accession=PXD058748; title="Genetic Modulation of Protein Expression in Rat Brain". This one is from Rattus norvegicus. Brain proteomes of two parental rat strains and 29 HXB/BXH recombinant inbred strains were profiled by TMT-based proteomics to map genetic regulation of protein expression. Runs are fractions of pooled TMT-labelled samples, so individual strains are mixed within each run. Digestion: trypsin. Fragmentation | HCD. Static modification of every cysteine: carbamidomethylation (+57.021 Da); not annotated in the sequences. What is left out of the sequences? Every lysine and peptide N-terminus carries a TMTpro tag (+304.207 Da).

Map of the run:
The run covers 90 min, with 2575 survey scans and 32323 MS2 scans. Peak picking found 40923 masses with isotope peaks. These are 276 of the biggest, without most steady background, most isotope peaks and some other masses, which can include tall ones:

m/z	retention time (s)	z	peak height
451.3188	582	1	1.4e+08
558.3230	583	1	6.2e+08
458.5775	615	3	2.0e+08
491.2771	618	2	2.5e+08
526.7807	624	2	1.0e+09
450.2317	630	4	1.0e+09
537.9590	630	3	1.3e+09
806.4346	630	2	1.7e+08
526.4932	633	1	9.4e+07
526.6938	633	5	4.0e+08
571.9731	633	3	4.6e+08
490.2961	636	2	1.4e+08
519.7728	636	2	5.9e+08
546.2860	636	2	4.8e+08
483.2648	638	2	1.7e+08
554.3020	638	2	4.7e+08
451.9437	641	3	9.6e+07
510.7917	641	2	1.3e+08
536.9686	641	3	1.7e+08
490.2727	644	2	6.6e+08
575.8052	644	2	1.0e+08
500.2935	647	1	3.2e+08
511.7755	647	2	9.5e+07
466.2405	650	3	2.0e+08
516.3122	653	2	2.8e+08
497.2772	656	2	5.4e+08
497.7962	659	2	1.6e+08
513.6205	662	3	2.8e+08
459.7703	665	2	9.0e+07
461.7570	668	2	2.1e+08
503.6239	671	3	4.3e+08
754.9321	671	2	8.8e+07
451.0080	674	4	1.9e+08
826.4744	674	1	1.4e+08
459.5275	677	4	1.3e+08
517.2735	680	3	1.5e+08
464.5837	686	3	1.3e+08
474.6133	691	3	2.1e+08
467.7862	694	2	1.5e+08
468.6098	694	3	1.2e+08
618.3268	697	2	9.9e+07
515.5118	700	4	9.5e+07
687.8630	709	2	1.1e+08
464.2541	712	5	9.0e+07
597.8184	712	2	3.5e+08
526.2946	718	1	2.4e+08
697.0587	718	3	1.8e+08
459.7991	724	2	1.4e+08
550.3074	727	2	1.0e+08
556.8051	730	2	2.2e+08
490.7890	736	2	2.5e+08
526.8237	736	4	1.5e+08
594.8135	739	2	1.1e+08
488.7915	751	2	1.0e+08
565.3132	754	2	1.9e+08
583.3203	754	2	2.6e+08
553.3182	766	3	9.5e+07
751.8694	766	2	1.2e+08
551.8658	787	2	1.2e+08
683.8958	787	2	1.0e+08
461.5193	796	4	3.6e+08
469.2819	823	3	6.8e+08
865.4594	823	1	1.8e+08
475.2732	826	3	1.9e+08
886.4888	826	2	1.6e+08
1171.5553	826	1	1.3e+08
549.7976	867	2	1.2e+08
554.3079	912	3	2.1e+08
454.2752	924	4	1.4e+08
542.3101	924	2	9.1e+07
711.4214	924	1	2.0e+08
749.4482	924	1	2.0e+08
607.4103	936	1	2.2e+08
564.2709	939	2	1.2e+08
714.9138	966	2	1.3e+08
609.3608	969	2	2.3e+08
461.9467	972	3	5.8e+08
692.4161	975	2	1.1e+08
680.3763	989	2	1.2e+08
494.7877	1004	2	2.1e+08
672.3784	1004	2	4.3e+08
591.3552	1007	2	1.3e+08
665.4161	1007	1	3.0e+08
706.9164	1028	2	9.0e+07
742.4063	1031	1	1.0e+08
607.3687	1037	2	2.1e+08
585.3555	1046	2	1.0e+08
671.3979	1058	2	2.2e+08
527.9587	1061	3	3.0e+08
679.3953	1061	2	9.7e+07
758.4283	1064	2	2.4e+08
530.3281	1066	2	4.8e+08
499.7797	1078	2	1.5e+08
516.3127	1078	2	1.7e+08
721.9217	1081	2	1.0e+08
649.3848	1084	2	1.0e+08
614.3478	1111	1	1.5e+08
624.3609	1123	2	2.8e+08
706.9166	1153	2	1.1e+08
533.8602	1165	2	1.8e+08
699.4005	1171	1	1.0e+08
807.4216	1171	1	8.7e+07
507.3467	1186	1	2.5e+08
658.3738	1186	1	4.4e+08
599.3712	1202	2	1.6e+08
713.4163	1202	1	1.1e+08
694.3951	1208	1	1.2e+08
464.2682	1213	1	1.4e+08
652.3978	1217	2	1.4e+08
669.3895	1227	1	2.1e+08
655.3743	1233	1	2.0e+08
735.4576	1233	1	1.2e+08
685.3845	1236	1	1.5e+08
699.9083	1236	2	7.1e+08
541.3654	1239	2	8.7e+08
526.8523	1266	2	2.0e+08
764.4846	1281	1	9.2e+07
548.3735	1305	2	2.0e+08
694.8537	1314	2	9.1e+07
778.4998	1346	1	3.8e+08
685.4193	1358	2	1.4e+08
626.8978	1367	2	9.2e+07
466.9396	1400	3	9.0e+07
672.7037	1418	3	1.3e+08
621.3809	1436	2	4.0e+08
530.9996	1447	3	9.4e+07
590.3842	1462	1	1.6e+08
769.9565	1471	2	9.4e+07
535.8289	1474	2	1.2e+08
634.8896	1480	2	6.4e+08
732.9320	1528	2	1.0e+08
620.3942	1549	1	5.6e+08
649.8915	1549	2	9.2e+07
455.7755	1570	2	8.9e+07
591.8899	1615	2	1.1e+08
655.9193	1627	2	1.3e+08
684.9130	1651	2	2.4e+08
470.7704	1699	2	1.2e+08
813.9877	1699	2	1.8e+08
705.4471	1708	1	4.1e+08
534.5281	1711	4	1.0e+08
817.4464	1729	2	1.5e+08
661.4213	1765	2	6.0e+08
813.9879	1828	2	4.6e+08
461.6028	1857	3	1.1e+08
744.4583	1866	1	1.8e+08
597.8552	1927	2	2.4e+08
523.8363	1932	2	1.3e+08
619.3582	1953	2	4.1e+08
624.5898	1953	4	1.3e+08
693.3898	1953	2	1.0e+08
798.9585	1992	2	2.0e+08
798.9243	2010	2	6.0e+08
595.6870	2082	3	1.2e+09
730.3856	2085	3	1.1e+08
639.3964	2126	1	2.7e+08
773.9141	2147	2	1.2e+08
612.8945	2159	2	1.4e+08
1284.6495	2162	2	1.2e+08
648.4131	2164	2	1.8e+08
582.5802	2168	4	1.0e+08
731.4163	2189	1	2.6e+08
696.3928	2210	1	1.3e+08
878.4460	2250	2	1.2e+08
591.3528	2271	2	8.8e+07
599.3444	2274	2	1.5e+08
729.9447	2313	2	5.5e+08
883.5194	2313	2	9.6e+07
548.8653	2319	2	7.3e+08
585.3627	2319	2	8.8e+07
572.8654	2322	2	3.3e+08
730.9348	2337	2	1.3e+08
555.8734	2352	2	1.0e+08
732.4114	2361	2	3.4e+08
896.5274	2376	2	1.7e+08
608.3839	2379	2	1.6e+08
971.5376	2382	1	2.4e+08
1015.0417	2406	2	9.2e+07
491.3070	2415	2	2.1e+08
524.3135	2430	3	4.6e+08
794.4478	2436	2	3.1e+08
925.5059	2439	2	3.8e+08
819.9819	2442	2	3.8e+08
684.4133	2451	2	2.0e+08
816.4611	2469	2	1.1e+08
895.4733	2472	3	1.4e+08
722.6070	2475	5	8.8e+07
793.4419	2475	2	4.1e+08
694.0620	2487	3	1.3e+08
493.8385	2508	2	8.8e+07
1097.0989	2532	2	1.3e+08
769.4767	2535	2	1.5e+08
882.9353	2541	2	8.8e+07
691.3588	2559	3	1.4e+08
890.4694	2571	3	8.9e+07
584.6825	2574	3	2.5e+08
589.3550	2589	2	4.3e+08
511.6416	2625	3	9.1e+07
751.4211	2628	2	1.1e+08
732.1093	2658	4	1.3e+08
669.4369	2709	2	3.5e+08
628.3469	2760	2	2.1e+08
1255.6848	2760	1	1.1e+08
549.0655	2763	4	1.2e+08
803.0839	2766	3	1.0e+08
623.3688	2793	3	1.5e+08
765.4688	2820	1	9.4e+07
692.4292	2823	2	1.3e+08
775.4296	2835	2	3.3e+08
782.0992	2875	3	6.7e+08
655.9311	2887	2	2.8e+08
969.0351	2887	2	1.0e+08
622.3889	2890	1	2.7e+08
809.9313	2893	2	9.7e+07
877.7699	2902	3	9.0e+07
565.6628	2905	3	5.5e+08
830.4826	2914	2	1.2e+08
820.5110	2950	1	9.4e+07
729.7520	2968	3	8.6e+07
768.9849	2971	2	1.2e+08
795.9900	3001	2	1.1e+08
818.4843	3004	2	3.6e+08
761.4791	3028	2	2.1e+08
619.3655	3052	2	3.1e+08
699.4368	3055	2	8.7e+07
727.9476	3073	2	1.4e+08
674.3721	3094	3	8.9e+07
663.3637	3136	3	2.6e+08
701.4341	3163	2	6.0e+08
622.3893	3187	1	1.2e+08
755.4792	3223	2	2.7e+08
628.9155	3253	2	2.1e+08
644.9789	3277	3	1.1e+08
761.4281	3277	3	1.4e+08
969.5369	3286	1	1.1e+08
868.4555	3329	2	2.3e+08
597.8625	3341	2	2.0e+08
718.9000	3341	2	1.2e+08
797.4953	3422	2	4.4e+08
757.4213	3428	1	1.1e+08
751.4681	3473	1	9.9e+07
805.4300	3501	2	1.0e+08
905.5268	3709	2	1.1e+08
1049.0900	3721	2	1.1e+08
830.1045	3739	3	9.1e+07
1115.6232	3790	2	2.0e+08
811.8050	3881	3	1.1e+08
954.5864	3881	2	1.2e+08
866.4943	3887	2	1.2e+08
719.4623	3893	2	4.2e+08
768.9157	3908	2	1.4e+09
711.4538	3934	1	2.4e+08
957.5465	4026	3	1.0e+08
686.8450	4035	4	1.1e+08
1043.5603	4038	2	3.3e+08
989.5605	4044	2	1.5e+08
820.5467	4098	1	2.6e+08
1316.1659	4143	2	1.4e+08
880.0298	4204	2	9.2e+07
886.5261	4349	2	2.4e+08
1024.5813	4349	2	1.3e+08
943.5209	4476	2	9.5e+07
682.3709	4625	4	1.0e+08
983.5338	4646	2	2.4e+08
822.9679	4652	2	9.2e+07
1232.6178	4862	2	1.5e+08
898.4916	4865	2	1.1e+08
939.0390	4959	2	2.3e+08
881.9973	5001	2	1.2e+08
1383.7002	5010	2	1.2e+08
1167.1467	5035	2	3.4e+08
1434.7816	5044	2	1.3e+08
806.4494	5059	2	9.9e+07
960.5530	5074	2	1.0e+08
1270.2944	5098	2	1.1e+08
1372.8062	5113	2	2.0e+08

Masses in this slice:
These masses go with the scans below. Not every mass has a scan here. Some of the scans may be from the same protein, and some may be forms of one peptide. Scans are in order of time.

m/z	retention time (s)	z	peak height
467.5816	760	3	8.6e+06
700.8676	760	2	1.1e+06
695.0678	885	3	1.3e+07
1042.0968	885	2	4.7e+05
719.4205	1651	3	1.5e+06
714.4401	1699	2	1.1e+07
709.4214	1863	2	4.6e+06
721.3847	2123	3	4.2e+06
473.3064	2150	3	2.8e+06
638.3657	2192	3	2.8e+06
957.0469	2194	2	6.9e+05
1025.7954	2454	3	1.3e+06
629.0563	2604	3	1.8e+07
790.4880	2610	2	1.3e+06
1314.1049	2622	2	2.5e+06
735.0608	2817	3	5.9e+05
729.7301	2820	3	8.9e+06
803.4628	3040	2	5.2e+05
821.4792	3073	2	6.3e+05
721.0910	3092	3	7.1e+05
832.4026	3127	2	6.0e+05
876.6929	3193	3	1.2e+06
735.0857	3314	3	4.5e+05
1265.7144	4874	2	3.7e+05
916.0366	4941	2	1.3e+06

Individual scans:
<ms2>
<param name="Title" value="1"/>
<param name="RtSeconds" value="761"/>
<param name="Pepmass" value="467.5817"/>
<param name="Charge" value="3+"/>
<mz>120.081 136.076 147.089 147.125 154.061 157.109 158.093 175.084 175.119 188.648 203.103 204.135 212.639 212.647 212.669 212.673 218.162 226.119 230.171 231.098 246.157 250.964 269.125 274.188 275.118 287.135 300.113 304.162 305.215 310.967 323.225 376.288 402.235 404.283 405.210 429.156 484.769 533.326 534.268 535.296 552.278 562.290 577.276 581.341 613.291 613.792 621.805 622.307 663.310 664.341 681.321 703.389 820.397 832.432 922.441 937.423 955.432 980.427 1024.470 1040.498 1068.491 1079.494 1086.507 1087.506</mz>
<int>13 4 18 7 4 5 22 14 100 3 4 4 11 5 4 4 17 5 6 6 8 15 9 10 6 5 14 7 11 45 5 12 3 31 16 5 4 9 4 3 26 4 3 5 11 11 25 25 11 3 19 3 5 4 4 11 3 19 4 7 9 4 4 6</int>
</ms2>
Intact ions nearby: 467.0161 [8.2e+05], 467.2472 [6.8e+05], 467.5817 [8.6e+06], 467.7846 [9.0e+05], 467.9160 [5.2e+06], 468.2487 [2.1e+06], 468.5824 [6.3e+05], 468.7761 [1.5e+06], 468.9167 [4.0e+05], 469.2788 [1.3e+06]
Fragment matches: [(175.119, "y1 +R"), (304.162, "y2 +E"), (405.210, "y3 +T"), (552.278, "y4 +F"), (681.321, "y5 +E"), (404.283, "b1 +V"), (157.109, "y1-H2O"), (158.093, "y1-NH3"), (287.135, "y2-NH3"), (534.268, "y4-H2O"), (663.310, "y5-H2O"), (820.397, "y6-NH3"), (980.427, "y7-NH3"), (703.389, "b3-NH3"), (832.432, "b4-NH3"), (376.288, "a1"), (203.103, "internal-TE-CO"), (231.098, "internal-TE"), (120.081, "Imm-F"), (305.215, "tag ion")]
Ranked matches:
1) VCREFTER, confident
Source protein: Ubiquitin carboxyl-terminal hydrolase isozyme L1 (Uchl1, Q00981)

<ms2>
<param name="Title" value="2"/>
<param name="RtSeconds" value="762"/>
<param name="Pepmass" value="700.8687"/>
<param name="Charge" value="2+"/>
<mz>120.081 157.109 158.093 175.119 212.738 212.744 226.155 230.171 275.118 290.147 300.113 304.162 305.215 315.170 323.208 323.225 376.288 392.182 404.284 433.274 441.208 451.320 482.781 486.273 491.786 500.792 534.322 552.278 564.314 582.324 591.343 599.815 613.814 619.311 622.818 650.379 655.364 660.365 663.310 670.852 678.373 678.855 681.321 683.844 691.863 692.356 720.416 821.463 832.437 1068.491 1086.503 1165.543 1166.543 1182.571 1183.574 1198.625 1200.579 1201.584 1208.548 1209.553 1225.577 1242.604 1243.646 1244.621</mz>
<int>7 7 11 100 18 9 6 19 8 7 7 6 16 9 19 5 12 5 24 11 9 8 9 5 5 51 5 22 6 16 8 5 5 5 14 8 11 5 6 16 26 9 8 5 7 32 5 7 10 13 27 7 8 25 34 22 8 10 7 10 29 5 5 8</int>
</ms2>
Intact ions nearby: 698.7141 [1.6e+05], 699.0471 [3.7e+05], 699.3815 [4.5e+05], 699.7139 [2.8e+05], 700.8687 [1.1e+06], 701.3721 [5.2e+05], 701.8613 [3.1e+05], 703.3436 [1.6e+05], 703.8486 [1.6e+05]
Same neutral mass as scan 1, at another charge and at about the same time. The peaks in common include scan 1's b1, y1, y2, y4 and y5.
Fragment matches: [(175.119, "y1 +R"), (304.162, "y2 +E"), (552.278, "y4 +FT"), (681.321, "y5 +E"), (404.284, "b1 +V"), (564.314, "b2 +C"), (720.416, "b3 +R"), (613.814, "b7^2"), (157.109, "y1-H2O"), (158.093, "y1-NH3"), (663.310, "y5-H2O"), (832.437, "b4-NH3"), (376.288, "a1"), (691.863, "p-H2O^2"), (692.356, "p-NH3^2"), (120.081, "Imm-F"), (305.215, "tag ion")]
Ranked matches:
1) VCREFTER, confident
Source protein: Ubiquitin carboxyl-terminal hydrolase isozyme L1 (Uchl1, Q00981)

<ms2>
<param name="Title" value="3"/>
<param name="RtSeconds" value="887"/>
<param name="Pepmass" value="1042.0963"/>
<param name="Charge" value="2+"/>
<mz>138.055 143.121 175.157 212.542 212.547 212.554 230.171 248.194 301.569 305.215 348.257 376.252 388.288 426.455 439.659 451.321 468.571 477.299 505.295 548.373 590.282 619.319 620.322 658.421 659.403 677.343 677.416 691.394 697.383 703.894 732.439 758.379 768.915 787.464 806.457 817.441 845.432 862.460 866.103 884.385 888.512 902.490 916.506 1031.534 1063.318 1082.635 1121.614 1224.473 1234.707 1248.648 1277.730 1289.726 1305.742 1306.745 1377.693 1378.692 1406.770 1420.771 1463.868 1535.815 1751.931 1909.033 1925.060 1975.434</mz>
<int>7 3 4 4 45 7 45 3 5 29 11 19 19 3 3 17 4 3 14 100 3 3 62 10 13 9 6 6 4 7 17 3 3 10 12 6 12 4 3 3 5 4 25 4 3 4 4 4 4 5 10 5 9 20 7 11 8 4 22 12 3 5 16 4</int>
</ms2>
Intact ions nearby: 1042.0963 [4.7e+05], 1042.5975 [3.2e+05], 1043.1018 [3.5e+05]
Fragment matches: [(451.321, "y1 +K"), (548.373, "y2 +P"), (677.416, "y3 +E"), (806.457, "y4 +E"), (1463.868, "y8"), (732.439, "y8^2"), (376.252, "b1 +A"), (505.295, "b2 +E"), (620.322, "b3 +D"), (677.343, "b4 +G"), (845.432, "b6 +PA"), (1277.730, "b7 +K"), (1406.770, "b8 +E"), (703.894, "b8^2"), (1535.815, "b9 +E"), (659.403, "y3-H2O"), (348.257, "a1"), (477.299, "a2"), (817.441, "a6"), (658.421, "internal-GPAK"), (691.394, "internal-KEE"), (305.215, "tag ion")]
Ranked matches:
1) AEDGPAKEEPK, confident
Source protein: Neuromodulin (Gap43, P07936)

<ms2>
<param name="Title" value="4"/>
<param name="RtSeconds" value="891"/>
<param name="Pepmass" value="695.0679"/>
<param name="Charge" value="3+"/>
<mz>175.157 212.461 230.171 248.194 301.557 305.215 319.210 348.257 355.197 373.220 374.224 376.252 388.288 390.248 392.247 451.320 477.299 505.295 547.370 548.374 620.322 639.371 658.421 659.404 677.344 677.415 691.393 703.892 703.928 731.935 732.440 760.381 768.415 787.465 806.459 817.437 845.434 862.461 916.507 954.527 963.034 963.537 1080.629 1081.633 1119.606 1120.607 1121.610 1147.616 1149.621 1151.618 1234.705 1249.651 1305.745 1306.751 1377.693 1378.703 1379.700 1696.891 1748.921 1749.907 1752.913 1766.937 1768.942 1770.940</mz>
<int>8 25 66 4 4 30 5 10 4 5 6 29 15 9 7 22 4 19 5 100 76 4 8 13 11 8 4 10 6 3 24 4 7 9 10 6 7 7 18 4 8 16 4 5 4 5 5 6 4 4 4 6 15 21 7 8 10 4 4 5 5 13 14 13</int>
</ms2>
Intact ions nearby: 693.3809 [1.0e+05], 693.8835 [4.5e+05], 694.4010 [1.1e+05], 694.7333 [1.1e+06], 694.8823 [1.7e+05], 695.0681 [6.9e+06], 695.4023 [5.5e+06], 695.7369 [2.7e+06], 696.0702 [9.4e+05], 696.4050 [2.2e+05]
Same neutral mass as scan 3, at another charge and at about the same time. Shared peaks include that scan's b4, b6, b8^2, y1, y2, y3, y4 and y8^2.
Fragment matches: [(451.320, "y1 +K"), (548.374, "y2 +P"), (677.415, "y3 +E"), (806.459, "y4 +E"), (703.928, "y7^2 +PAK"), (732.440, "y8^2 +G"), (376.252, "b1 +A"), (505.295, "b2 +E"), (620.322, "b3 +D"), (677.344, "b4 +G"), (845.434, "b6 +PA"), (639.371, "b7^2 +K"), (703.892, "b8^2 +E"), (768.415, "b9^2 +E"), (659.404, "y3-H2O"), (348.257, "a1"), (477.299, "a2"), (817.437, "a6"), (658.421, "internal-GPAK"), (691.393, "internal-KEE"), (305.215, "tag ion")]
Ranked matches:
1) AEDGPAKEEPK, confident
Source protein: Neuromodulin (Gap43, P07936)

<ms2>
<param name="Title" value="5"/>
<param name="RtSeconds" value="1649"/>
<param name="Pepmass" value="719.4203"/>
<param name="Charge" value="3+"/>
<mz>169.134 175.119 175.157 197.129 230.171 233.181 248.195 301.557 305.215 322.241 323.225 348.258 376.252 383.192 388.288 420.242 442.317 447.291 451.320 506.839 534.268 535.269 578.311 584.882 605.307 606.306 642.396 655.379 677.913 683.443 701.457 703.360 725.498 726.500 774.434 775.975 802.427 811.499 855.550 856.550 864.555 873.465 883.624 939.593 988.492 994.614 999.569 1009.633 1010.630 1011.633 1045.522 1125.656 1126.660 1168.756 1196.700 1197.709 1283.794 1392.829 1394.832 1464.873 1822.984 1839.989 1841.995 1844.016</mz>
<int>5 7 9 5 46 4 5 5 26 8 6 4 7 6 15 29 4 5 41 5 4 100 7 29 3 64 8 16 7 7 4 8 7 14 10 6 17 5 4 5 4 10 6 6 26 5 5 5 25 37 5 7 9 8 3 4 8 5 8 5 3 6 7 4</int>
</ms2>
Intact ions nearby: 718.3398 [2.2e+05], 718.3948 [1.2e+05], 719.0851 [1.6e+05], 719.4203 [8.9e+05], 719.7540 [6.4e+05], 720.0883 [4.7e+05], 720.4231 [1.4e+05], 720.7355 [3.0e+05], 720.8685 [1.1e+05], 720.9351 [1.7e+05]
Fragment matches: [(451.320, "y1 +K"), (883.624, "y2 +K"), (442.317, "y2^2"), (506.839, "y3^2 +E"), (1168.756, "y5 +GV"), (584.882, "y5^2"), (1283.794, "y6 +D"), (642.396, "y6^2"), (677.913, "y7^2 +A"), (775.975, "y9^2 +PV"), (811.499, "y10^2 +A"), (420.242, "b1 +D"), (535.269, "b2 +D"), (606.306, "b3 +A"), (703.360, "b4 +P"), (802.427, "b5 +V"), (873.465, "b6 +A"), (988.492, "b7 +D"), (1045.522, "b8 +G"), (578.311, "a3"), (774.434, "a5"), (169.134, "internal-PV-CO"), (197.129, "internal-PV"), (383.192, "internal-DAPV"), (305.215, "tag ion")]
Ranked matches:
1) DDAPVADGVEKK, confident
Source protein: Neuromodulin (Gap43, P07936)

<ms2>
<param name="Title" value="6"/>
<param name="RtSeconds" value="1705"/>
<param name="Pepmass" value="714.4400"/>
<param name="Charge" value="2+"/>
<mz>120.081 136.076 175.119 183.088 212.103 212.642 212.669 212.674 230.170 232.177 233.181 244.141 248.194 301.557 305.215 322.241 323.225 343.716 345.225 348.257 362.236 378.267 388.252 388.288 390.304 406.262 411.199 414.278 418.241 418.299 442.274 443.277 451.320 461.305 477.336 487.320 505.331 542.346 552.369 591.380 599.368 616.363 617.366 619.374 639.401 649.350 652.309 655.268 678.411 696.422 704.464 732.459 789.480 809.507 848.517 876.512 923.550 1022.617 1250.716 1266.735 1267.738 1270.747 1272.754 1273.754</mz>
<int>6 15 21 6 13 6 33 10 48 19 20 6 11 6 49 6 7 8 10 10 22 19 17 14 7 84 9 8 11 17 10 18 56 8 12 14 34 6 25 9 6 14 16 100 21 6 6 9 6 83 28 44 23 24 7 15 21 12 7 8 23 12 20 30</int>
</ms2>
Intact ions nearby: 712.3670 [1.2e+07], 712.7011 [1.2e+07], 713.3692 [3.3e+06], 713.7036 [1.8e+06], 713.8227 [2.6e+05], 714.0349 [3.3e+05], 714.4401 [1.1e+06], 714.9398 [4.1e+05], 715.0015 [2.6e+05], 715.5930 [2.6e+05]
Fragment matches: [(451.320, "y1 +K"), (552.369, "y2 +T"), (639.401, "y3 +S"), (696.422, "y4 +G"), (809.507, "y5 +I"), (923.550, "y6 +N"), (1022.617, "y7 +V"), (406.262, "b1 +T"), (505.331, "b2 +V"), (619.374, "b3 +N"), (732.459, "b4 +I"), (789.480, "b5 +G"), (876.512, "b6 +S"), (678.411, "y4-H2O"), (487.320, "b2-H2O"), (378.267, "a1"), (477.336, "a2"), (591.380, "a3"), (704.464, "a4"), (848.517, "a6"), (305.215, "tag ion")]
Ranked matches:
1) TVNIGSTK, confident
Source protein: Semaphorin-7A (Sema7a, A6J4Y5)

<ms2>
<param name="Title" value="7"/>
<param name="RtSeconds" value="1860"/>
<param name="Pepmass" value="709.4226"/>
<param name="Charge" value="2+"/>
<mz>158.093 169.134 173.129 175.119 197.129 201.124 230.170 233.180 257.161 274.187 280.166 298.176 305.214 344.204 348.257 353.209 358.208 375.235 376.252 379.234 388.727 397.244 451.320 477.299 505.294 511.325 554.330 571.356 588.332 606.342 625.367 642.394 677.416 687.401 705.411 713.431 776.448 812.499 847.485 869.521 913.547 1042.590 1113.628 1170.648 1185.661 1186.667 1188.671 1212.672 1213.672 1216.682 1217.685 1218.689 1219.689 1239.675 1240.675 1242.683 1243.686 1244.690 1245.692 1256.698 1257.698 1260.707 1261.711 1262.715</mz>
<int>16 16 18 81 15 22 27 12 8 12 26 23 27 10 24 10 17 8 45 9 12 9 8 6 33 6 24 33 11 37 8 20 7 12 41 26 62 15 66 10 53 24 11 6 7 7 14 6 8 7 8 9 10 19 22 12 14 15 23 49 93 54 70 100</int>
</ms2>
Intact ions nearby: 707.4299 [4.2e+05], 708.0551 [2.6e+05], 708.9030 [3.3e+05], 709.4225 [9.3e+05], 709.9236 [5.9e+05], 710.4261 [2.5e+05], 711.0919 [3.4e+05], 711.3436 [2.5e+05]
Fragment matches: [(175.119, "y1 +R"), (274.187, "y2 +V"), (375.235, "y3 +T"), (571.356, "y5 +PV"), (642.394, "y6 +A"), (713.431, "y7 +A"), (812.499, "y8 +V"), (913.547, "y9 +T"), (1042.590, "y10 +E"), (376.252, "b1 +A"), (505.294, "b2 +E"), (606.342, "b3 +T"), (705.411, "b4 +V"), (776.448, "b5 +A"), (847.485, "b6 +A"), (158.093, "y1-NH3"), (257.161, "y2-NH3"), (358.208, "y3-NH3"), (554.330, "y5-NH3"), (625.367, "y6-NH3"), (588.332, "b3-H2O"), (687.401, "b4-H2O"), (348.257, "a1"), (477.299, "a2"), (677.416, "a4"), (169.134, "internal-PV-CO"), (173.129, "internal-TV-CO"), (197.129, "internal-PV"), (201.124, "internal-TV"), (280.166, "internal-PVT-H2O"), (298.176, "internal-PVT"), (397.244, "internal-PVTV"), (305.214, "tag ion")]
Ranked matches:
1) AETVAAPVTVR, confident
Source protein: Ubiquitin carboxyl-terminal hydrolase 47 (Usp47, A0A8I6A571)

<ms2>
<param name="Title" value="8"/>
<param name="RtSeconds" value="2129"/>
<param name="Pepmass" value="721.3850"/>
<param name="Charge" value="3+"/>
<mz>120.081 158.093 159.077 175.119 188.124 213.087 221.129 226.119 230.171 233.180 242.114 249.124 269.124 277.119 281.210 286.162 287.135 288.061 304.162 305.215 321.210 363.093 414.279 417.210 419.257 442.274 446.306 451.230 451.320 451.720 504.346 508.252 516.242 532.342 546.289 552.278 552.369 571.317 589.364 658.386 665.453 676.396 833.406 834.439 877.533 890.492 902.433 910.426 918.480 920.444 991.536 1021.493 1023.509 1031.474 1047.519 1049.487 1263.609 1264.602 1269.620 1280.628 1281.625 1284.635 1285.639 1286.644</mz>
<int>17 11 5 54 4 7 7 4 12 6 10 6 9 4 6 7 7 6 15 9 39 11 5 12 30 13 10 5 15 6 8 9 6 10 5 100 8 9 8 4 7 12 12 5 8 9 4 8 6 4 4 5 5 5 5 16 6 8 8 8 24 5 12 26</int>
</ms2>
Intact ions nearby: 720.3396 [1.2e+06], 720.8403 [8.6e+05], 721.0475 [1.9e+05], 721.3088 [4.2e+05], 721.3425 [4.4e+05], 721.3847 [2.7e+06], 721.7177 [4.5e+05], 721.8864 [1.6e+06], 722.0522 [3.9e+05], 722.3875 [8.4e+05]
Fragment matches: [(451.320, "y1 +K"), (552.369, "y2 +T"), (665.453, "y3 +L"), (877.533, "y5 +PD"), (442.274, "b1 +H"), (571.317, "b2 +E"), (286.162, "b2^2"), (833.406, "b4 +FD"), (417.210, "b4^2"), (920.444, "b5 +S"), (1049.487, "b6 +E"), (902.433, "b5-H2O"), (451.720, "b5-H2O^2"), (1031.474, "b6-H2O"), (516.242, "b6-H2O^2"), (414.279, "a1"), (1021.493, "a6"), (120.081, "Imm-F"), (305.215, "tag ion")]
Ranked matches:
1) HEFDSEHVPDLTK, confident
Source protein: Rho GTPase activating protein 32 (Arhgap32, A0ABK0LN08)

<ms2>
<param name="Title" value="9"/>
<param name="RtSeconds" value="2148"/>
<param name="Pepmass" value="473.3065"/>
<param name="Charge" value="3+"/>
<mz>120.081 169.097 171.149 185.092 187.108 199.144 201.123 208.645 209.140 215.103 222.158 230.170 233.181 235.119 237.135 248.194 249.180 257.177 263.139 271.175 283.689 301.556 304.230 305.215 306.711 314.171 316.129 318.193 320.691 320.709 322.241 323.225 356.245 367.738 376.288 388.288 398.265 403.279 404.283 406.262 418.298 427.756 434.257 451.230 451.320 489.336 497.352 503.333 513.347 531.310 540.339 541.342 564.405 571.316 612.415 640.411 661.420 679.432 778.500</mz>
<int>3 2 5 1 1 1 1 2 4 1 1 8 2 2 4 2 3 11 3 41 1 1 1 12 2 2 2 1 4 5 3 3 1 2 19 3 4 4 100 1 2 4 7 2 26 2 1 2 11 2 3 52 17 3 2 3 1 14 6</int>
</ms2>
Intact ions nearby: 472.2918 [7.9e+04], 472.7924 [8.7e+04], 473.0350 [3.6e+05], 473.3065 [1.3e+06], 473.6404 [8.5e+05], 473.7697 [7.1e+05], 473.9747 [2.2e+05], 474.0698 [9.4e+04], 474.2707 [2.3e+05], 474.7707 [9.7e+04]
Fragment matches: [(451.320, "y1 +K"), (564.405, "y2 +L"), (679.432, "y3 +D"), (778.500, "y4 +V"), (404.283, "b1 +V"), (541.342, "b2 +H"), (271.175, "b2^2"), (640.411, "b3 +V"), (320.709, "b3^2"), (427.756, "b5^2 +VD"), (661.420, "y3-H2O"), (376.288, "a1"), (513.347, "a2"), (612.415, "a3"), (171.149, "internal-VV-CO"), (187.108, "internal-VD-CO"), (199.144, "internal-VV"), (209.140, "internal-HV-CO"), (215.103, "internal-VD"), (237.135, "internal-HV"), (314.171, "internal-VVD"), (451.230, "internal-HVVD"), (305.215, "tag ion")]
Ranked matches:
1) VHVVDLK, confident
Source protein: Ubiquitin carboxyl-terminal hydrolase 47 (Usp47, A0A8I6A571)

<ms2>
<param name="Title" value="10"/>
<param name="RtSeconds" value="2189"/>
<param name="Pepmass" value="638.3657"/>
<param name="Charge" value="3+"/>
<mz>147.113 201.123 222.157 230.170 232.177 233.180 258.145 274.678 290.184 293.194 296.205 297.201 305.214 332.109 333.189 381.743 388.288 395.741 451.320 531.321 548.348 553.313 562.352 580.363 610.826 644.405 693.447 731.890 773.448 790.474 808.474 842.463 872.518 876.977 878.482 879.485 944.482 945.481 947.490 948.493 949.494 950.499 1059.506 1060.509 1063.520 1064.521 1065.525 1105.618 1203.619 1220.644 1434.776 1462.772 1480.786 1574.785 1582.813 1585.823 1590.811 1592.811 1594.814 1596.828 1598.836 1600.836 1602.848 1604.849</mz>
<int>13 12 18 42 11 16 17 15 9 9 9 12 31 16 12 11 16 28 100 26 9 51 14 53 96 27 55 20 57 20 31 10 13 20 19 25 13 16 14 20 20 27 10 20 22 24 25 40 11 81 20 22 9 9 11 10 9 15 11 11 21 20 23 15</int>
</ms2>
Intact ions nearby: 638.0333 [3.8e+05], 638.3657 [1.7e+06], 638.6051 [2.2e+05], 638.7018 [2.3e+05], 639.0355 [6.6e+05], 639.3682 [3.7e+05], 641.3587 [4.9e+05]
Fragment matches: [(451.320, "y1 +K"), (580.363, "y2 +E"), (693.447, "y3 +L"), (808.474, "y4 +D"), (548.348, "b2 +SR"), (274.678, "b2^2"), (790.474, "b4 +LE"), (395.741, "b4^2"), (1105.618, "b7 +VTD"), (553.313, "b7^2"), (1220.644, "b8 +D"), (610.826, "b8^2"), (1462.772, "b10 +LE"), (731.890, "b10^2"), (562.352, "y2-H2O"), (531.321, "b2-NH3"), (644.405, "b3-NH3"), (773.448, "b4-NH3"), (872.518, "b5-NH3"), (1203.619, "b8-NH3"), (1434.776, "a10"), (201.123, "internal-VT"), (332.109, "internal-TDD"), (305.214, "tag ion")]
Ranked matches:
1) SRLEVTDDLEK, confident
Source protein: Protein phosphatase 1A (Ppm1a, P20650)

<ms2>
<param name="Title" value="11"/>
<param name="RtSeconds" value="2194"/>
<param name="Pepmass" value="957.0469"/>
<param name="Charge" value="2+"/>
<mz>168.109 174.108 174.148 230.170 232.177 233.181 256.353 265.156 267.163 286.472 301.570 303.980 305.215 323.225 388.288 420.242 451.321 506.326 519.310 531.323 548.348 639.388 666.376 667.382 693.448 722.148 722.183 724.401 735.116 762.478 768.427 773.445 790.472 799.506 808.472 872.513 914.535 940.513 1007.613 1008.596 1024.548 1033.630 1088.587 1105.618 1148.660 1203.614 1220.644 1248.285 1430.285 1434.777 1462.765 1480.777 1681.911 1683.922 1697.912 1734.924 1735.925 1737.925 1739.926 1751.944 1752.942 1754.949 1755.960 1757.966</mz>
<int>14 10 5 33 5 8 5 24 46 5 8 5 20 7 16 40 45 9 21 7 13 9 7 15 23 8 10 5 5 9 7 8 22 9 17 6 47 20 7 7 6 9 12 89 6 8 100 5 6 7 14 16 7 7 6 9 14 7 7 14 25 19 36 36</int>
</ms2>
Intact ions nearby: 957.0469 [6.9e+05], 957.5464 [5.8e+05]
Same neutral mass as scan 10, in a different charge state and at about the same time. Recurring here: that scan's b2, b4, b7, b8, b10, y1, y3 and y4.
Fragment matches: [(451.321, "y1 +K"), (693.448, "y3 +LE"), (808.472, "y4 +D"), (1024.548, "y6 +TD"), (548.348, "b2 +SR"), (790.472, "b4 +LE"), (1105.618, "b7 +VTD"), (1220.644, "b8 +D"), (1462.765, "b10 +LE"), (531.323, "b2-NH3"), (773.445, "b4-NH3"), (872.513, "b5-NH3"), (1088.587, "b7-NH3"), (1203.614, "b8-NH3"), (762.478, "a4"), (1434.777, "a10"), (305.215, "tag ion")]
Ranked matches:
1) SRLEVTDDLEK, confident
Source protein: Protein phosphatase 1A (Ppm1a, P20650)

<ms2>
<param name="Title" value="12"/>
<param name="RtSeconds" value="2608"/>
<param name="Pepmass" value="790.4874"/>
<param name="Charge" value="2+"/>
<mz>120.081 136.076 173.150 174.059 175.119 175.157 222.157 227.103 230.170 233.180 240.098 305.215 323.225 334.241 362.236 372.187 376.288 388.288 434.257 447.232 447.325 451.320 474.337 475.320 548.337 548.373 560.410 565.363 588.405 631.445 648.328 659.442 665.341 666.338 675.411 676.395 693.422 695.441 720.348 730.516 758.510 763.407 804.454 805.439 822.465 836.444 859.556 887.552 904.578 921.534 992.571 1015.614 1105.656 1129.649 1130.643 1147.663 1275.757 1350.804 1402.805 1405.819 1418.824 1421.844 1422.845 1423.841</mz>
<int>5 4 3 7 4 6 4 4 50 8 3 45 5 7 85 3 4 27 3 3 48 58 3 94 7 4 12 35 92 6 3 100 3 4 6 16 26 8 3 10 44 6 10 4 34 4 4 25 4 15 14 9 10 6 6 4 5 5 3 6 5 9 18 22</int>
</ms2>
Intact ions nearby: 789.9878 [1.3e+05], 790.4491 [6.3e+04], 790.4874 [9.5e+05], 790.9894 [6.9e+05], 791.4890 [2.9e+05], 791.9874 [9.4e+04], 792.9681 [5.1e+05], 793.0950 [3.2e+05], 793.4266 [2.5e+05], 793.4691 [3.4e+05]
Fragment matches: [(451.320, "y1 +K"), (565.363, "y2 +N"), (693.422, "y3 +Q"), (822.465, "y4 +E"), (921.534, "y5 +V"), (992.571, "y6 +A"), (1105.656, "y7 +L"), (362.236, "b1 +G"), (475.320, "b2 +I"), (588.405, "b3 +L"), (659.442, "b4 +A"), (758.510, "b5 +V"), (887.552, "b6 +E"), (1015.614, "b7 +Q"), (1129.649, "b8 +N"), (548.337, "y2-NH3"), (675.411, "y3-H2O"), (676.395, "y3-NH3"), (804.454, "y4-H2O"), (805.439, "y4-NH3"), (334.241, "a1"), (447.325, "a2"), (560.410, "a3"), (631.445, "a4"), (730.516, "a5"), (859.556, "a6"), (305.215, "tag ion"), (1130.643, "b8 M+1")]
Ranked matches:
1) GILAVEQNK, confident
Source protein: WD repeat and FYVE domain-containing protein 3 (Wdfy3, A0A8I6A7K7)

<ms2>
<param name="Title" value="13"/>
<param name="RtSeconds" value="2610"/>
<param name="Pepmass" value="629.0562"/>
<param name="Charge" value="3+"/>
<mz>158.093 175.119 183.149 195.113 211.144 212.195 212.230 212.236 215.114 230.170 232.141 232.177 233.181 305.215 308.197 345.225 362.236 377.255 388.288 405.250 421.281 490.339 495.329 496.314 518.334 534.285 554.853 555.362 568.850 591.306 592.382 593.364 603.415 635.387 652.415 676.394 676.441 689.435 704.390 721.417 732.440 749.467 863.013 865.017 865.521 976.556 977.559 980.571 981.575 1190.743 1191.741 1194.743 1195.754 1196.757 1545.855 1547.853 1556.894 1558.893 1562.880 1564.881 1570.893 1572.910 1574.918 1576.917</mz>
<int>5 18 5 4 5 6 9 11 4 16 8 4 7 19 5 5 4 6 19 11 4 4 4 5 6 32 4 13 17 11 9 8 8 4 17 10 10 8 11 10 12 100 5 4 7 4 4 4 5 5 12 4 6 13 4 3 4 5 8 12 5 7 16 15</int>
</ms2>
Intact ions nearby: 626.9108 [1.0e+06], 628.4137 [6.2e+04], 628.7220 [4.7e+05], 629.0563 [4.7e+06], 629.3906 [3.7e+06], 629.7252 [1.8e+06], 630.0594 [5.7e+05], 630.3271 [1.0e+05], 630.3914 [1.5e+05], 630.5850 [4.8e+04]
Fragment matches: [(175.119, "y1 +R"), (232.141, "y2 +G"), (345.225, "y3 +I"), (555.362, "y5 +PI"), (652.415, "y6 +P"), (749.467, "y7 +P"), (676.441, "y10^2 +GLK"), (362.236, "b1 +G"), (534.285, "b3 +GD"), (591.306, "b4 +G"), (704.390, "b5 +L"), (568.850, "b6^2 +K"), (158.093, "y1-NH3"), (215.114, "y2-NH3"), (635.387, "y6-NH3"), (732.440, "y7-NH3"), (676.394, "a5"), (183.149, "internal-PI-CO"), (195.113, "internal-PP"), (211.144, "internal-PI"), (308.197, "internal-PPI"), (405.250, "internal-PPPI"), (421.281, "internal-PPII"), (518.334, "internal-PPPII"), (603.415, "internal-GLK"), (305.215, "tag ion")]
Ranked matches:
1) GGDGLKPPPIIGR, confident
Source protein: Obg-like ATPase 1 (Ola1, A0JPJ7)

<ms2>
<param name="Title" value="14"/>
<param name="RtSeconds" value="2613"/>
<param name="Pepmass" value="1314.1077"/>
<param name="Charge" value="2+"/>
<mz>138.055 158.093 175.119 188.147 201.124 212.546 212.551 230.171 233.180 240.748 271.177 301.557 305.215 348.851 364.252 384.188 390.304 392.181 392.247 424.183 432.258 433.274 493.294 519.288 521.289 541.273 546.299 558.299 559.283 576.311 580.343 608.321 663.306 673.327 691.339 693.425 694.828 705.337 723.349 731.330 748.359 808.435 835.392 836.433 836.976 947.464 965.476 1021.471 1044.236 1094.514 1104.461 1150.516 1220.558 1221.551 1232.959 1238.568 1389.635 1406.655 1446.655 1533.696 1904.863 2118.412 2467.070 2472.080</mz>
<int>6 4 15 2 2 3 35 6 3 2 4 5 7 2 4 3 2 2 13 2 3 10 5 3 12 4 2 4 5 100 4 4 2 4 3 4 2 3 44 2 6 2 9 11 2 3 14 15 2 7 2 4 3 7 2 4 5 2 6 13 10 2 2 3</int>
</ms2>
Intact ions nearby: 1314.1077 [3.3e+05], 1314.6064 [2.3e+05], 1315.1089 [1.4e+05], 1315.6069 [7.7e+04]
Fragment matches: [(175.119, "y1 +R"), (432.258, "y4 +GSL"), (519.288, "y5 +S"), (576.311, "y6 +G"), (691.339, "y7 +D"), (748.359, "y8 +G"), (835.392, "y9 +S"), (1021.471, "y10 +W"), (1150.516, "y11 +E"), (1221.551, "y12 +A"), (1389.635, "y14 +PA"), (1446.655, "y15 +G"), (1533.696, "y16 +S"), (1904.863, "y19 +LEE"), (392.247, "b1 +S"), (521.289, "b2 +E"), (608.321, "b3 +S"), (723.349, "b4 +D"), (836.433, "b5 +L"), (965.476, "b6 +E"), (1094.514, "b7 +E"), (1238.568, "b9 +SG"), (1406.655, "b11 +PA"), (158.093, "y1-NH3"), (271.177, "y2-NH3"), (558.299, "y6-H2O"), (559.283, "y6-NH3"), (673.327, "y7-H2O"), (731.330, "y8-NH3"), (705.337, "b4-H2O"), (947.464, "b6-H2O"), (1220.558, "b9-H2O"), (364.252, "a1"), (493.294, "a2"), (808.435, "a5"), (201.124, "internal-SL"), (305.215, "tag ion")]
Ranked matches:
1) SESDLEESGPAAEWSGDGSGSLR, confident
Source protein: Kinesin light chain (Klc2, A0A8I5Y868)

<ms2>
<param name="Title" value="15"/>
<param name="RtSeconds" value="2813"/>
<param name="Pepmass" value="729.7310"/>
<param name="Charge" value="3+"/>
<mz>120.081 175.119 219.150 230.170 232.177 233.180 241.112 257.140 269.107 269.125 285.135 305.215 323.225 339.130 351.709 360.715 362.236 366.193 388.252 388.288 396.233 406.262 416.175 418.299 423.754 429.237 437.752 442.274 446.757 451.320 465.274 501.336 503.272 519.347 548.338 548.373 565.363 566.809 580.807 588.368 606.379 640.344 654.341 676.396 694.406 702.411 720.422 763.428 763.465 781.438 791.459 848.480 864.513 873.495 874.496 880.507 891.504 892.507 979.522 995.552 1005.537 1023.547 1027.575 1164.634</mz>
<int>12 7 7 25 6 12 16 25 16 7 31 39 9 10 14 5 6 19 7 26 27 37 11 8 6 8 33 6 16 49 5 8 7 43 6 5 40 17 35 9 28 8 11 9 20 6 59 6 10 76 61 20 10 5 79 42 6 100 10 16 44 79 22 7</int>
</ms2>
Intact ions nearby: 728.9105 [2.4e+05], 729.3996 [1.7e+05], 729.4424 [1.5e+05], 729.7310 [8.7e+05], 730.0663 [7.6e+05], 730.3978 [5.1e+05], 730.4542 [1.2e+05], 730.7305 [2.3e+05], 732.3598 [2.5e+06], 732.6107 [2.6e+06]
Fragment matches: [(451.320, "y1 +K"), (565.363, "y2 +N"), (694.406, "y3 +E"), (781.438, "y4 +S"), (880.507, "y5 +V"), (1027.575, "y6 +F"), (1164.634, "y7 +H"), (406.262, "b1 +T"), (519.347, "b2 +L"), (606.379, "b3 +S"), (720.422, "b4 +N"), (791.459, "b5 +A"), (892.507, "b6 +T"), (1023.547, "b7 +M"), (580.807, "b8^2 +H"), (654.341, "b9^2 +F"), (548.338, "y2-NH3"), (676.396, "y3-H2O"), (763.428, "y4-H2O"), (501.336, "b2-H2O"), (588.368, "b3-H2O"), (702.411, "b4-H2O"), (874.496, "b6-H2O"), (1005.537, "b7-H2O"), (763.465, "a5"), (864.513, "a6"), (995.552, "a7"), (241.112, "internal-MH-CO"), (257.140, "internal-HF-CO"), (269.107, "internal-MH"), (285.135, "internal-HF"), (416.175, "internal-MHF"), (120.081, "Imm-F"), (305.215, "tag ion")]
Ranked matches:
1) TLSNATMHFVSENK, confident
Source protein: CYFIP related Rac1 interactor A (Cyria, A6HAQ2)

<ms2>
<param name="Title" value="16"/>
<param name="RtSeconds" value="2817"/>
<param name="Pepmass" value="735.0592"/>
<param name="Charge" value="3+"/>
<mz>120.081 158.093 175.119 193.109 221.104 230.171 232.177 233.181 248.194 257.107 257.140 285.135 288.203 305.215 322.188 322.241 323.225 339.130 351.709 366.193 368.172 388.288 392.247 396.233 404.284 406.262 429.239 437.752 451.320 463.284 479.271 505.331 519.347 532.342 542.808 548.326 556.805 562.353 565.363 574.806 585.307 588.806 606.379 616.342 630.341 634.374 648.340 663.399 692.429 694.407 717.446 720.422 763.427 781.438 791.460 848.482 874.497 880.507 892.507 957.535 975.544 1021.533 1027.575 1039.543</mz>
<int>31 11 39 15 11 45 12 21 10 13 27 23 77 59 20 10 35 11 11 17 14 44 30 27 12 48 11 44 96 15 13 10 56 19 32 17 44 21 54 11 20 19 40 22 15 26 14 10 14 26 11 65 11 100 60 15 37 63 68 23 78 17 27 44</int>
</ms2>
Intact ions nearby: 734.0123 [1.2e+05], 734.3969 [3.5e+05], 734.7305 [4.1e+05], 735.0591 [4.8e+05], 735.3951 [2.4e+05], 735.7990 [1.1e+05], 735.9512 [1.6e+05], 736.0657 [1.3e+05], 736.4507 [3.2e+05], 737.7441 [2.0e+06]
Relative to scan 15, this peptide measures about 15.98 Da heavier. Recurring here: scan 15's b5, b6, y1, y2, y3, y4, y5 and y6. Shifted by that mass, divided by the ion's charge: scan 15's b7 to 1039.543, b8^2 to 588.806.
Fragment matches: [(451.320, "y1 +K"), (565.363, "y2 +N"), (694.407, "y3 +E"), (781.438, "y4 +S"), (880.507, "y5 +V"), (1027.575, "y6 +F"), (406.262, "b1 +T"), (519.347, "b2 +L"), (606.379, "b3 +S"), (720.422, "b4 +N"), (791.460, "b5 +A"), (892.507, "b6 +T"), (1039.543, "b7 +M(ox)"), (588.806, "b8^2 +H"), (763.427, "y4-H2O"), (874.497, "b6-H2O"), (975.544, "b7-CH4SO"), (1021.533, "b7-H2O"), (692.429, "a4"), (257.140, "internal-HF-CO"), (285.135, "internal-HF"), (120.081, "Imm-F"), (305.215, "tag ion")]
Ranked matches:
1) TLSNATM(ox)HFVSENK, confident
Source protein: CYFIP related Rac1 interactor A (Cyria, A6HAQ2)

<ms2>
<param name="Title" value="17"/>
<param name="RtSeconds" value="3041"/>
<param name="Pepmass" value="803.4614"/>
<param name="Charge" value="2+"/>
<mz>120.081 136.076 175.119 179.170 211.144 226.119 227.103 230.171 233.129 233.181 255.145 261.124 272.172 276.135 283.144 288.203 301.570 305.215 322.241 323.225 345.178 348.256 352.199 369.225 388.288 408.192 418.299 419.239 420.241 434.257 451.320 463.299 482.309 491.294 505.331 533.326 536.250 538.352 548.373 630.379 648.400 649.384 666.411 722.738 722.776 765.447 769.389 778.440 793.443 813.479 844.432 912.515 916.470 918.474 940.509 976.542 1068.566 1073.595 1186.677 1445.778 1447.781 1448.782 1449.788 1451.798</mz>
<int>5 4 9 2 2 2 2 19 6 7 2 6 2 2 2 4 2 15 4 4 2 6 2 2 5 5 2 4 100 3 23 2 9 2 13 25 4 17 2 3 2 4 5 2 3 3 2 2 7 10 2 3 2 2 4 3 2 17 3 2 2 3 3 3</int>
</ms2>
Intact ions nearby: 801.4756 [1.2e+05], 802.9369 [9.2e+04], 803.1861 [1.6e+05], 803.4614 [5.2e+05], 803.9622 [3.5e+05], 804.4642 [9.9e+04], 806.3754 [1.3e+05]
Fragment matches: [(451.320, "y1 +K"), (538.352, "y2 +S"), (666.411, "y3 +Q"), (813.479, "y4 +F"), (976.542, "y5 +Y"), (1073.595, "y6 +P"), (1186.677, "y7 +I"), (420.241, "b1 +D"), (533.326, "b2 +I"), (630.379, "b3 +P"), (793.443, "b4 +Y"), (940.509, "b5 +F"), (1068.566, "b6 +Q"), (648.400, "y3-H2O"), (649.384, "y3-NH3"), (505.331, "a2"), (765.447, "a4"), (912.515, "a5"), (211.144, "internal-IP"), (233.129, "internal-PY-CO"), (261.124, "internal-PY"), (276.135, "internal-FQ"), (408.192, "internal-PYF"), (536.250, "internal-PYFQ"), (120.081, "Imm-F"), (136.076, "Imm-Y"), (305.215, "tag ion")]
Ranked matches:
1) DIPYFQSK, confident
Source protein: RPTOR independent companion of MTOR, complex 2 (Rictor, A0A8I5ZNG4)

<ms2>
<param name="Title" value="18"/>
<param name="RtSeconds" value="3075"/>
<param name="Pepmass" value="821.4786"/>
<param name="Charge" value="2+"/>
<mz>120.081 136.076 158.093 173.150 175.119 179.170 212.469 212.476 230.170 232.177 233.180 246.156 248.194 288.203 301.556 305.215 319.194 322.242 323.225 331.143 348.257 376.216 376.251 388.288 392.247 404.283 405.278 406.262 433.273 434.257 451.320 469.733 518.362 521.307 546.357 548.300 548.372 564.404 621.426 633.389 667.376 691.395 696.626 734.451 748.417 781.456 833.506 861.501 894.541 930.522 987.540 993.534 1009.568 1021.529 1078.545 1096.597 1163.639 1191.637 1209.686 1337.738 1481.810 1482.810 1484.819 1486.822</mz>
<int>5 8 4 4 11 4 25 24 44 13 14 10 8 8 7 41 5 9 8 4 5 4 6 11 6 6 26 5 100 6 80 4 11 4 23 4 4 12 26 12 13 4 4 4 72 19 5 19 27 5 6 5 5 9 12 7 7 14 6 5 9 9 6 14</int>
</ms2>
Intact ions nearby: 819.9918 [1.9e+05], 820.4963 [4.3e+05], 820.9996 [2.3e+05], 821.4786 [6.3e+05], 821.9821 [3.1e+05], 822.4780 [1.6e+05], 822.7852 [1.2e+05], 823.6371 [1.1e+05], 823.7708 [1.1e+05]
Fragment matches: [(451.320, "y1 +K"), (564.404, "y2 +L"), (621.426, "y3 +G"), (781.456, "y4 +C"), (894.541, "y5 +L"), (1009.568, "y6 +D"), (1096.597, "y7 +S"), (1209.686, "y8 +L"), (433.273, "b1 +Q"), (546.357, "b2 +L"), (633.389, "b3 +S"), (748.417, "b4 +D"), (861.501, "b5 +L"), (1021.529, "b6 +C"), (1078.545, "b7 +G"), (1191.637, "b8 +L"), (405.278, "a1"), (518.362, "a2"), (833.506, "a5"), (993.534, "a6"), (1163.639, "a8"), (331.143, "internal-LCG"), (305.215, "tag ion")]
Ranked matches:
1) QLSDLCGLK, confident
Source protein: ubiquitinyl hydrolase 1 (Usp32, A0ABK0LXJ2)

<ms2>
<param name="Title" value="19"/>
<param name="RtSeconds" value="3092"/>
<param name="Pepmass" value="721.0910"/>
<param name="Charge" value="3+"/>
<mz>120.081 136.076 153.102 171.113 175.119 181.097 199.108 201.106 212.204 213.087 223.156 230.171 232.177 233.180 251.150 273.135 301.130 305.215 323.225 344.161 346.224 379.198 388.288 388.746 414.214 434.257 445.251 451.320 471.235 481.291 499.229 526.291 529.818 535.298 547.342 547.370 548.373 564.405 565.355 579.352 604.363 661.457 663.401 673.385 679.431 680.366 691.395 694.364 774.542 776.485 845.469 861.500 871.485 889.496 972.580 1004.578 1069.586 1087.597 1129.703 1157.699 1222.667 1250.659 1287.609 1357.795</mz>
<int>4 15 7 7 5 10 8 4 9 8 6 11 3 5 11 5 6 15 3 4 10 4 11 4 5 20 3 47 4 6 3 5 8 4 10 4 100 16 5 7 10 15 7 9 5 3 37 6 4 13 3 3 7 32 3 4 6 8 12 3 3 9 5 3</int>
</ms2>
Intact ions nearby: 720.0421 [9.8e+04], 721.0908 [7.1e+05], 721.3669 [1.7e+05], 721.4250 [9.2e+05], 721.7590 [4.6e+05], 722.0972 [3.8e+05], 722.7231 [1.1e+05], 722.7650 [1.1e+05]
Fragment matches: [(451.320, "y1 +K"), (548.373, "y2 +P"), (661.457, "y3 +L"), (774.542, "y4 +L"), (434.257, "b1 +E"), (547.342, "b2 +L"), (604.363, "b3 +G"), (691.395, "b4 +S"), (889.496, "b6 +PT"), (1087.597, "b8 +PT"), (1250.659, "b9 +Y"), (694.364, "b10^2 +H"), (1157.699, "y7-H2O"), (579.352, "y7-H2O^2"), (673.385, "b4-H2O"), (871.485, "b6-H2O"), (1069.586, "b8-H2O"), (663.401, "a4"), (861.500, "a6"), (1222.667, "a9"), (171.113, "internal-LG"), (181.097, "internal-PT-H2O"), (199.108, "internal-PT"), (223.156, "internal-HL-CO"), (251.150, "internal-HL"), (273.135, "internal-YH-CO"), (301.130, "internal-YH"), (414.214, "internal-YHL"), (499.229, "internal-PTYH"), (136.076, "Imm-Y"), (305.215, "tag ion")]
Ranked matches:
1) ELGSPTPTYHLLPK, confident
Source protein: Y+L amino acid transporter 2 (Slc7a6, D3ZMM8)

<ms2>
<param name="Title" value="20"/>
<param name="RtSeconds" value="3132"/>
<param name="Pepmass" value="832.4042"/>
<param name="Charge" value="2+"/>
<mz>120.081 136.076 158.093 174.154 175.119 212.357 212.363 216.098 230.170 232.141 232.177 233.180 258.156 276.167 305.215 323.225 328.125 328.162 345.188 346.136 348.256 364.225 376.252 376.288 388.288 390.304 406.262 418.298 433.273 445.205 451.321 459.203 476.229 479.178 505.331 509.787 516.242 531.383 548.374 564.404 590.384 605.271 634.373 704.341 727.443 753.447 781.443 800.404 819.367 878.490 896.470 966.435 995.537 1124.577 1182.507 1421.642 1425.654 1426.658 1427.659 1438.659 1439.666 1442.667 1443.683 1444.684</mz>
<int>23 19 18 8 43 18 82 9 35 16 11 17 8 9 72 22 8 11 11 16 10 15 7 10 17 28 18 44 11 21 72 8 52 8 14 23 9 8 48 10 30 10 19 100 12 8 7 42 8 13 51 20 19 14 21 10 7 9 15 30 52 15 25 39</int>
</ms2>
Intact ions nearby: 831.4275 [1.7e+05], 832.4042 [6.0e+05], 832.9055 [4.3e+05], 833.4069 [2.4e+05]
Fragment matches: [(175.119, "y1 +R"), (418.298, "b1 +L"), (505.331, "b2 +S"), (634.373, "b3 +E"), (781.443, "b4 +F"), (896.470, "b5 +D"), (995.537, "b6 +V"), (1124.577, "b7 +E"), (158.093, "y1-NH3"), (476.229, "y4-CH4SO"), (605.271, "y5-CH4SO"), (704.341, "y6-CH4SO"), (819.367, "y7-CH4SO"), (966.435, "y8-CH4SO"), (1182.507, "y10-CH4SO"), (390.304, "a1"), (753.447, "a4"), (800.404, "p-CH4SO^2"), (120.081, "Imm-F"), (305.215, "tag ion")]
Ranked matches:
1) LSEFDVEM(ox)SMR, leaning
2) LSEFDVEMSM(ox)R, doubtful
The fragments leave the site open.
Source protein: Thimet oligopeptidase (Thop1, P24155)

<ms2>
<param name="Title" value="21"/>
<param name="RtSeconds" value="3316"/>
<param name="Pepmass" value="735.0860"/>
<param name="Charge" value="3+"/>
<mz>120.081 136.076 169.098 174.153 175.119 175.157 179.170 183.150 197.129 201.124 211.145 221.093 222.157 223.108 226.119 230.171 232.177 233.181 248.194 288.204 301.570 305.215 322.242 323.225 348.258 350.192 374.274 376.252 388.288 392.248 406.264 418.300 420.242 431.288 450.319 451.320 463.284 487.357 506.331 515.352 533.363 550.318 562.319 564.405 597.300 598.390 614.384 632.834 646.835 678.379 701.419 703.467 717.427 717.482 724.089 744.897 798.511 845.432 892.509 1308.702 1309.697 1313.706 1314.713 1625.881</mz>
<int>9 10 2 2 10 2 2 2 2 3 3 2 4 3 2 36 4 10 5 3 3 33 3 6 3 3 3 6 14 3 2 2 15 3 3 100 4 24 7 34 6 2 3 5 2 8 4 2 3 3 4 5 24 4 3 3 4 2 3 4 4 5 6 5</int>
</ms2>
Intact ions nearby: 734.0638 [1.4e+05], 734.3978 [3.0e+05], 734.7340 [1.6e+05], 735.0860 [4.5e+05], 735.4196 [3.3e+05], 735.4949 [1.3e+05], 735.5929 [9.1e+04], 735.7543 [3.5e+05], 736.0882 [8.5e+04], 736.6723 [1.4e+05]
Fragment matches: [(451.320, "y1 +K"), (598.390, "y2 +F"), (798.511, "y4 +TV"), (892.509, "y14^2"), (420.242, "b1 +D"), (597.300, "b9^2"), (646.835, "b10^2 +V"), (744.897, "b12-H2O^2"), (392.248, "a1"), (120.081, "Imm-F"), (136.076, "Imm-Y"), (305.215, "tag ion")]
Ranked matches:
1) DPDRGYGAGVITVFK, confident
Source protein: ADP-ribosylhydrolase ARH3 (Adprs, F7FP45)

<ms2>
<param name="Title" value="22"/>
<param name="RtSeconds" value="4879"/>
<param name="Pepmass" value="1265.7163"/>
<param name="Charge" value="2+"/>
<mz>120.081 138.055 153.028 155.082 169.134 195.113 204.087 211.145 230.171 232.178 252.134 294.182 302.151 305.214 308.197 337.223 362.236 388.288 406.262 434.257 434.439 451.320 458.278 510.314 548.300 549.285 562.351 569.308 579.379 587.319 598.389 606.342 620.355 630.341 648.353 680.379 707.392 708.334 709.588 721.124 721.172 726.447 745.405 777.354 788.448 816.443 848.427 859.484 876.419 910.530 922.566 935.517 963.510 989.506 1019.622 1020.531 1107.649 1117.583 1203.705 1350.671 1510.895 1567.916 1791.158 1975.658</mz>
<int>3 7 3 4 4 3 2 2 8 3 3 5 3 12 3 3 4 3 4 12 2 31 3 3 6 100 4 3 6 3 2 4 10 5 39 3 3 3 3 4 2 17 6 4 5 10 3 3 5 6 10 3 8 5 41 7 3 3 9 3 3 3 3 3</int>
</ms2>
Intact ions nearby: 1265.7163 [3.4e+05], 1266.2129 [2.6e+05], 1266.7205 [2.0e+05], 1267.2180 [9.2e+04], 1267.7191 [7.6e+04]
Fragment matches: [(451.320, "y1 +K"), (579.379, "y2 +Q"), (726.447, "y3 +F"), (922.566, "y5 +PV"), (1019.622, "y6 +P"), (1203.705, "y8 +PS"), (1510.895, "y11 +PPL"), (1567.916, "y12 +G"), (434.257, "b1 +E"), (549.285, "b2 +D"), (648.353, "b3 +V"), (745.405, "b4 +P"), (816.443, "b5 +A"), (963.510, "b6 +F"), (1020.531, "b7 +G"), (1117.583, "b8 +P"), (562.351, "y2-NH3"), (630.341, "b3-H2O"), (406.262, "a1"), (620.355, "a3"), (788.448, "a5"), (935.517, "a6"), (155.082, "internal-GP"), (195.113, "internal-PP"), (211.145, "internal-PL"), (252.134, "internal-GPP"), (294.182, "internal-PPV"), (302.151, "internal-FGP"), (308.197, "internal-PPL"), (569.308, "internal-PPVFQ"), (120.081, "Imm-F"), (305.214, "tag ion")]
Ranked matches:
1) EDVPAFGPPLPSPPVFQK, confident
Source protein: RAP1 GTPase activating protein 2 (Rap1gap2, A0A8I6AMZ1)

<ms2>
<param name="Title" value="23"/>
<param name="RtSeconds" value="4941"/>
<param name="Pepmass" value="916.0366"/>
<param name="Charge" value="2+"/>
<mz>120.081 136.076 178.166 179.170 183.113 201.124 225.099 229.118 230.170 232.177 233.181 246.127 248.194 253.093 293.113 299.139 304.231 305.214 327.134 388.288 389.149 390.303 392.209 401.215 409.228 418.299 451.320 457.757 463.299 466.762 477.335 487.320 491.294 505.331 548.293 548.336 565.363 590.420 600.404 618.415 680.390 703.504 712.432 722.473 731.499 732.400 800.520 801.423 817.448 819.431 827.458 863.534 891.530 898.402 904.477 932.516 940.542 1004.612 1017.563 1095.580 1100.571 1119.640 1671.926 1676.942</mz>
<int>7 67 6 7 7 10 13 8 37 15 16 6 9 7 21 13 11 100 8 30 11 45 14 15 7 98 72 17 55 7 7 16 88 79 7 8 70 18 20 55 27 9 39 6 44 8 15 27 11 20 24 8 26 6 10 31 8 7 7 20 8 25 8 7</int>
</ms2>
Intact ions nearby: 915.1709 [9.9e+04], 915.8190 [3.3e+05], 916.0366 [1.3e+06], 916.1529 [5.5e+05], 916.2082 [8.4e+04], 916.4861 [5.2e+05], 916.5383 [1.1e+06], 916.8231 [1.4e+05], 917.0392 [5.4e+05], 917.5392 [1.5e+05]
Fragment matches: [(451.320, "y1 +K"), (565.363, "y2 +N"), (712.432, "y3 +F"), (827.458, "y4 +D"), (940.542, "y5 +I"), (1100.571, "y6 +C"), (418.299, "b1 +L"), (505.331, "b2 +S"), (618.415, "b3 +L"), (731.499, "b4 +L"), (891.530, "b5 +C"), (1004.612, "b6 +I"), (1119.640, "b7 +D"), (548.336, "y2-NH3"), (487.320, "b2-H2O"), (600.404, "b3-H2O"), (390.303, "a1"), (477.335, "a2"), (590.420, "a3"), (703.504, "a4"), (863.534, "a5"), (183.113, "internal-SL-H2O"), (201.124, "internal-SL"), (229.118, "internal-ID"), (389.149, "internal-CID"), (120.081, "Imm-F"), (305.214, "tag ion")]
Ranked matches:
1) LSLLCIDFNK, confident
Source protein: Thimet oligopeptidase (Thop1, P24155)
Further peaks fit a co-eluting peptide: WPGSSLYYEVEILSHDNK [z=3] - y3 680.390, b4 732.400, y4 817.448, b5 819.431, y5 904.477, b6 932.516, y6 1017.563, b7 1095.580

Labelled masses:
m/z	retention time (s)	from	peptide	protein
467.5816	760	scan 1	VCREFTER	Uchl1
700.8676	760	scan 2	VCREFTER	Uchl1
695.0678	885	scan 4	AEDGPAKEEPK	Gap43
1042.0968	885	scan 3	AEDGPAKEEPK	Gap43
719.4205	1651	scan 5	DDAPVADGVEKK	Gap43
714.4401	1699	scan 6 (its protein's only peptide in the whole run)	TVNIGSTK	Sema7a (rests on one peptide)
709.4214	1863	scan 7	AETVAAPVTVR	Usp47
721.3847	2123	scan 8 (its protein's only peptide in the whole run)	HEFDSEHVPDLTK	Arhgap32 (rests on one peptide)
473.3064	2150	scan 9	VHVVDLK	Usp47
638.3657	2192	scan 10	SRLEVTDDLEK	Ppm1a
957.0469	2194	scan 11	SRLEVTDDLEK	Ppm1a
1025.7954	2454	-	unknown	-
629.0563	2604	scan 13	GGDGLKPPPIIGR	Ola1
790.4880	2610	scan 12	GILAVEQNK	Wdfy3
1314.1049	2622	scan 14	SESDLEESGPAAEWSGDGSGSLR	Klc2
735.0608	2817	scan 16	TLSNATM(ox)HFVSENK	Cyria
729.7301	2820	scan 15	TLSNATMHFVSENK	Cyria
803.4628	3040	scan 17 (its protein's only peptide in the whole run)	DIPYFQSK	Rictor (rests on one peptide)
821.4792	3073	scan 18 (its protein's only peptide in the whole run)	QLSDLCGLK	Usp32 (rests on one peptide)
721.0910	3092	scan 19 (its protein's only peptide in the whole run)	ELGSPTPTYHLLPK	Slc7a6 (rests on one peptide)
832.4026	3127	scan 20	LSEFDVEM(ox)SMR (site uncertain)	Thop1
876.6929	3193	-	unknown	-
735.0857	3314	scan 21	DPDRGYGAGVITVFK	Adprs
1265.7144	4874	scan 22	EDVPAFGPPLPSPPVFQK	Rap1gap2
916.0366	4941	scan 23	LSLLCIDFNK	Thop1

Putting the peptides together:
- Scans 3, 4 and 5: 2 peptides of Neuromodulin (Gap43, P07936). These scans cover residues 70-81 and 147-157 of its 226 residues.
- Scans 7 and 9: 2 peptides of Ubiquitin carboxyl-terminal hydrolase 47 (Usp47, A0A8I6A571). These scans cover residues 738-755 of its 1395 residues.
- Scans 20 and 23: 2 peptides of Thimet oligopeptidase (Thop1, P24155). These scans cover residues 105-115 and 171-180 of its 687 residues.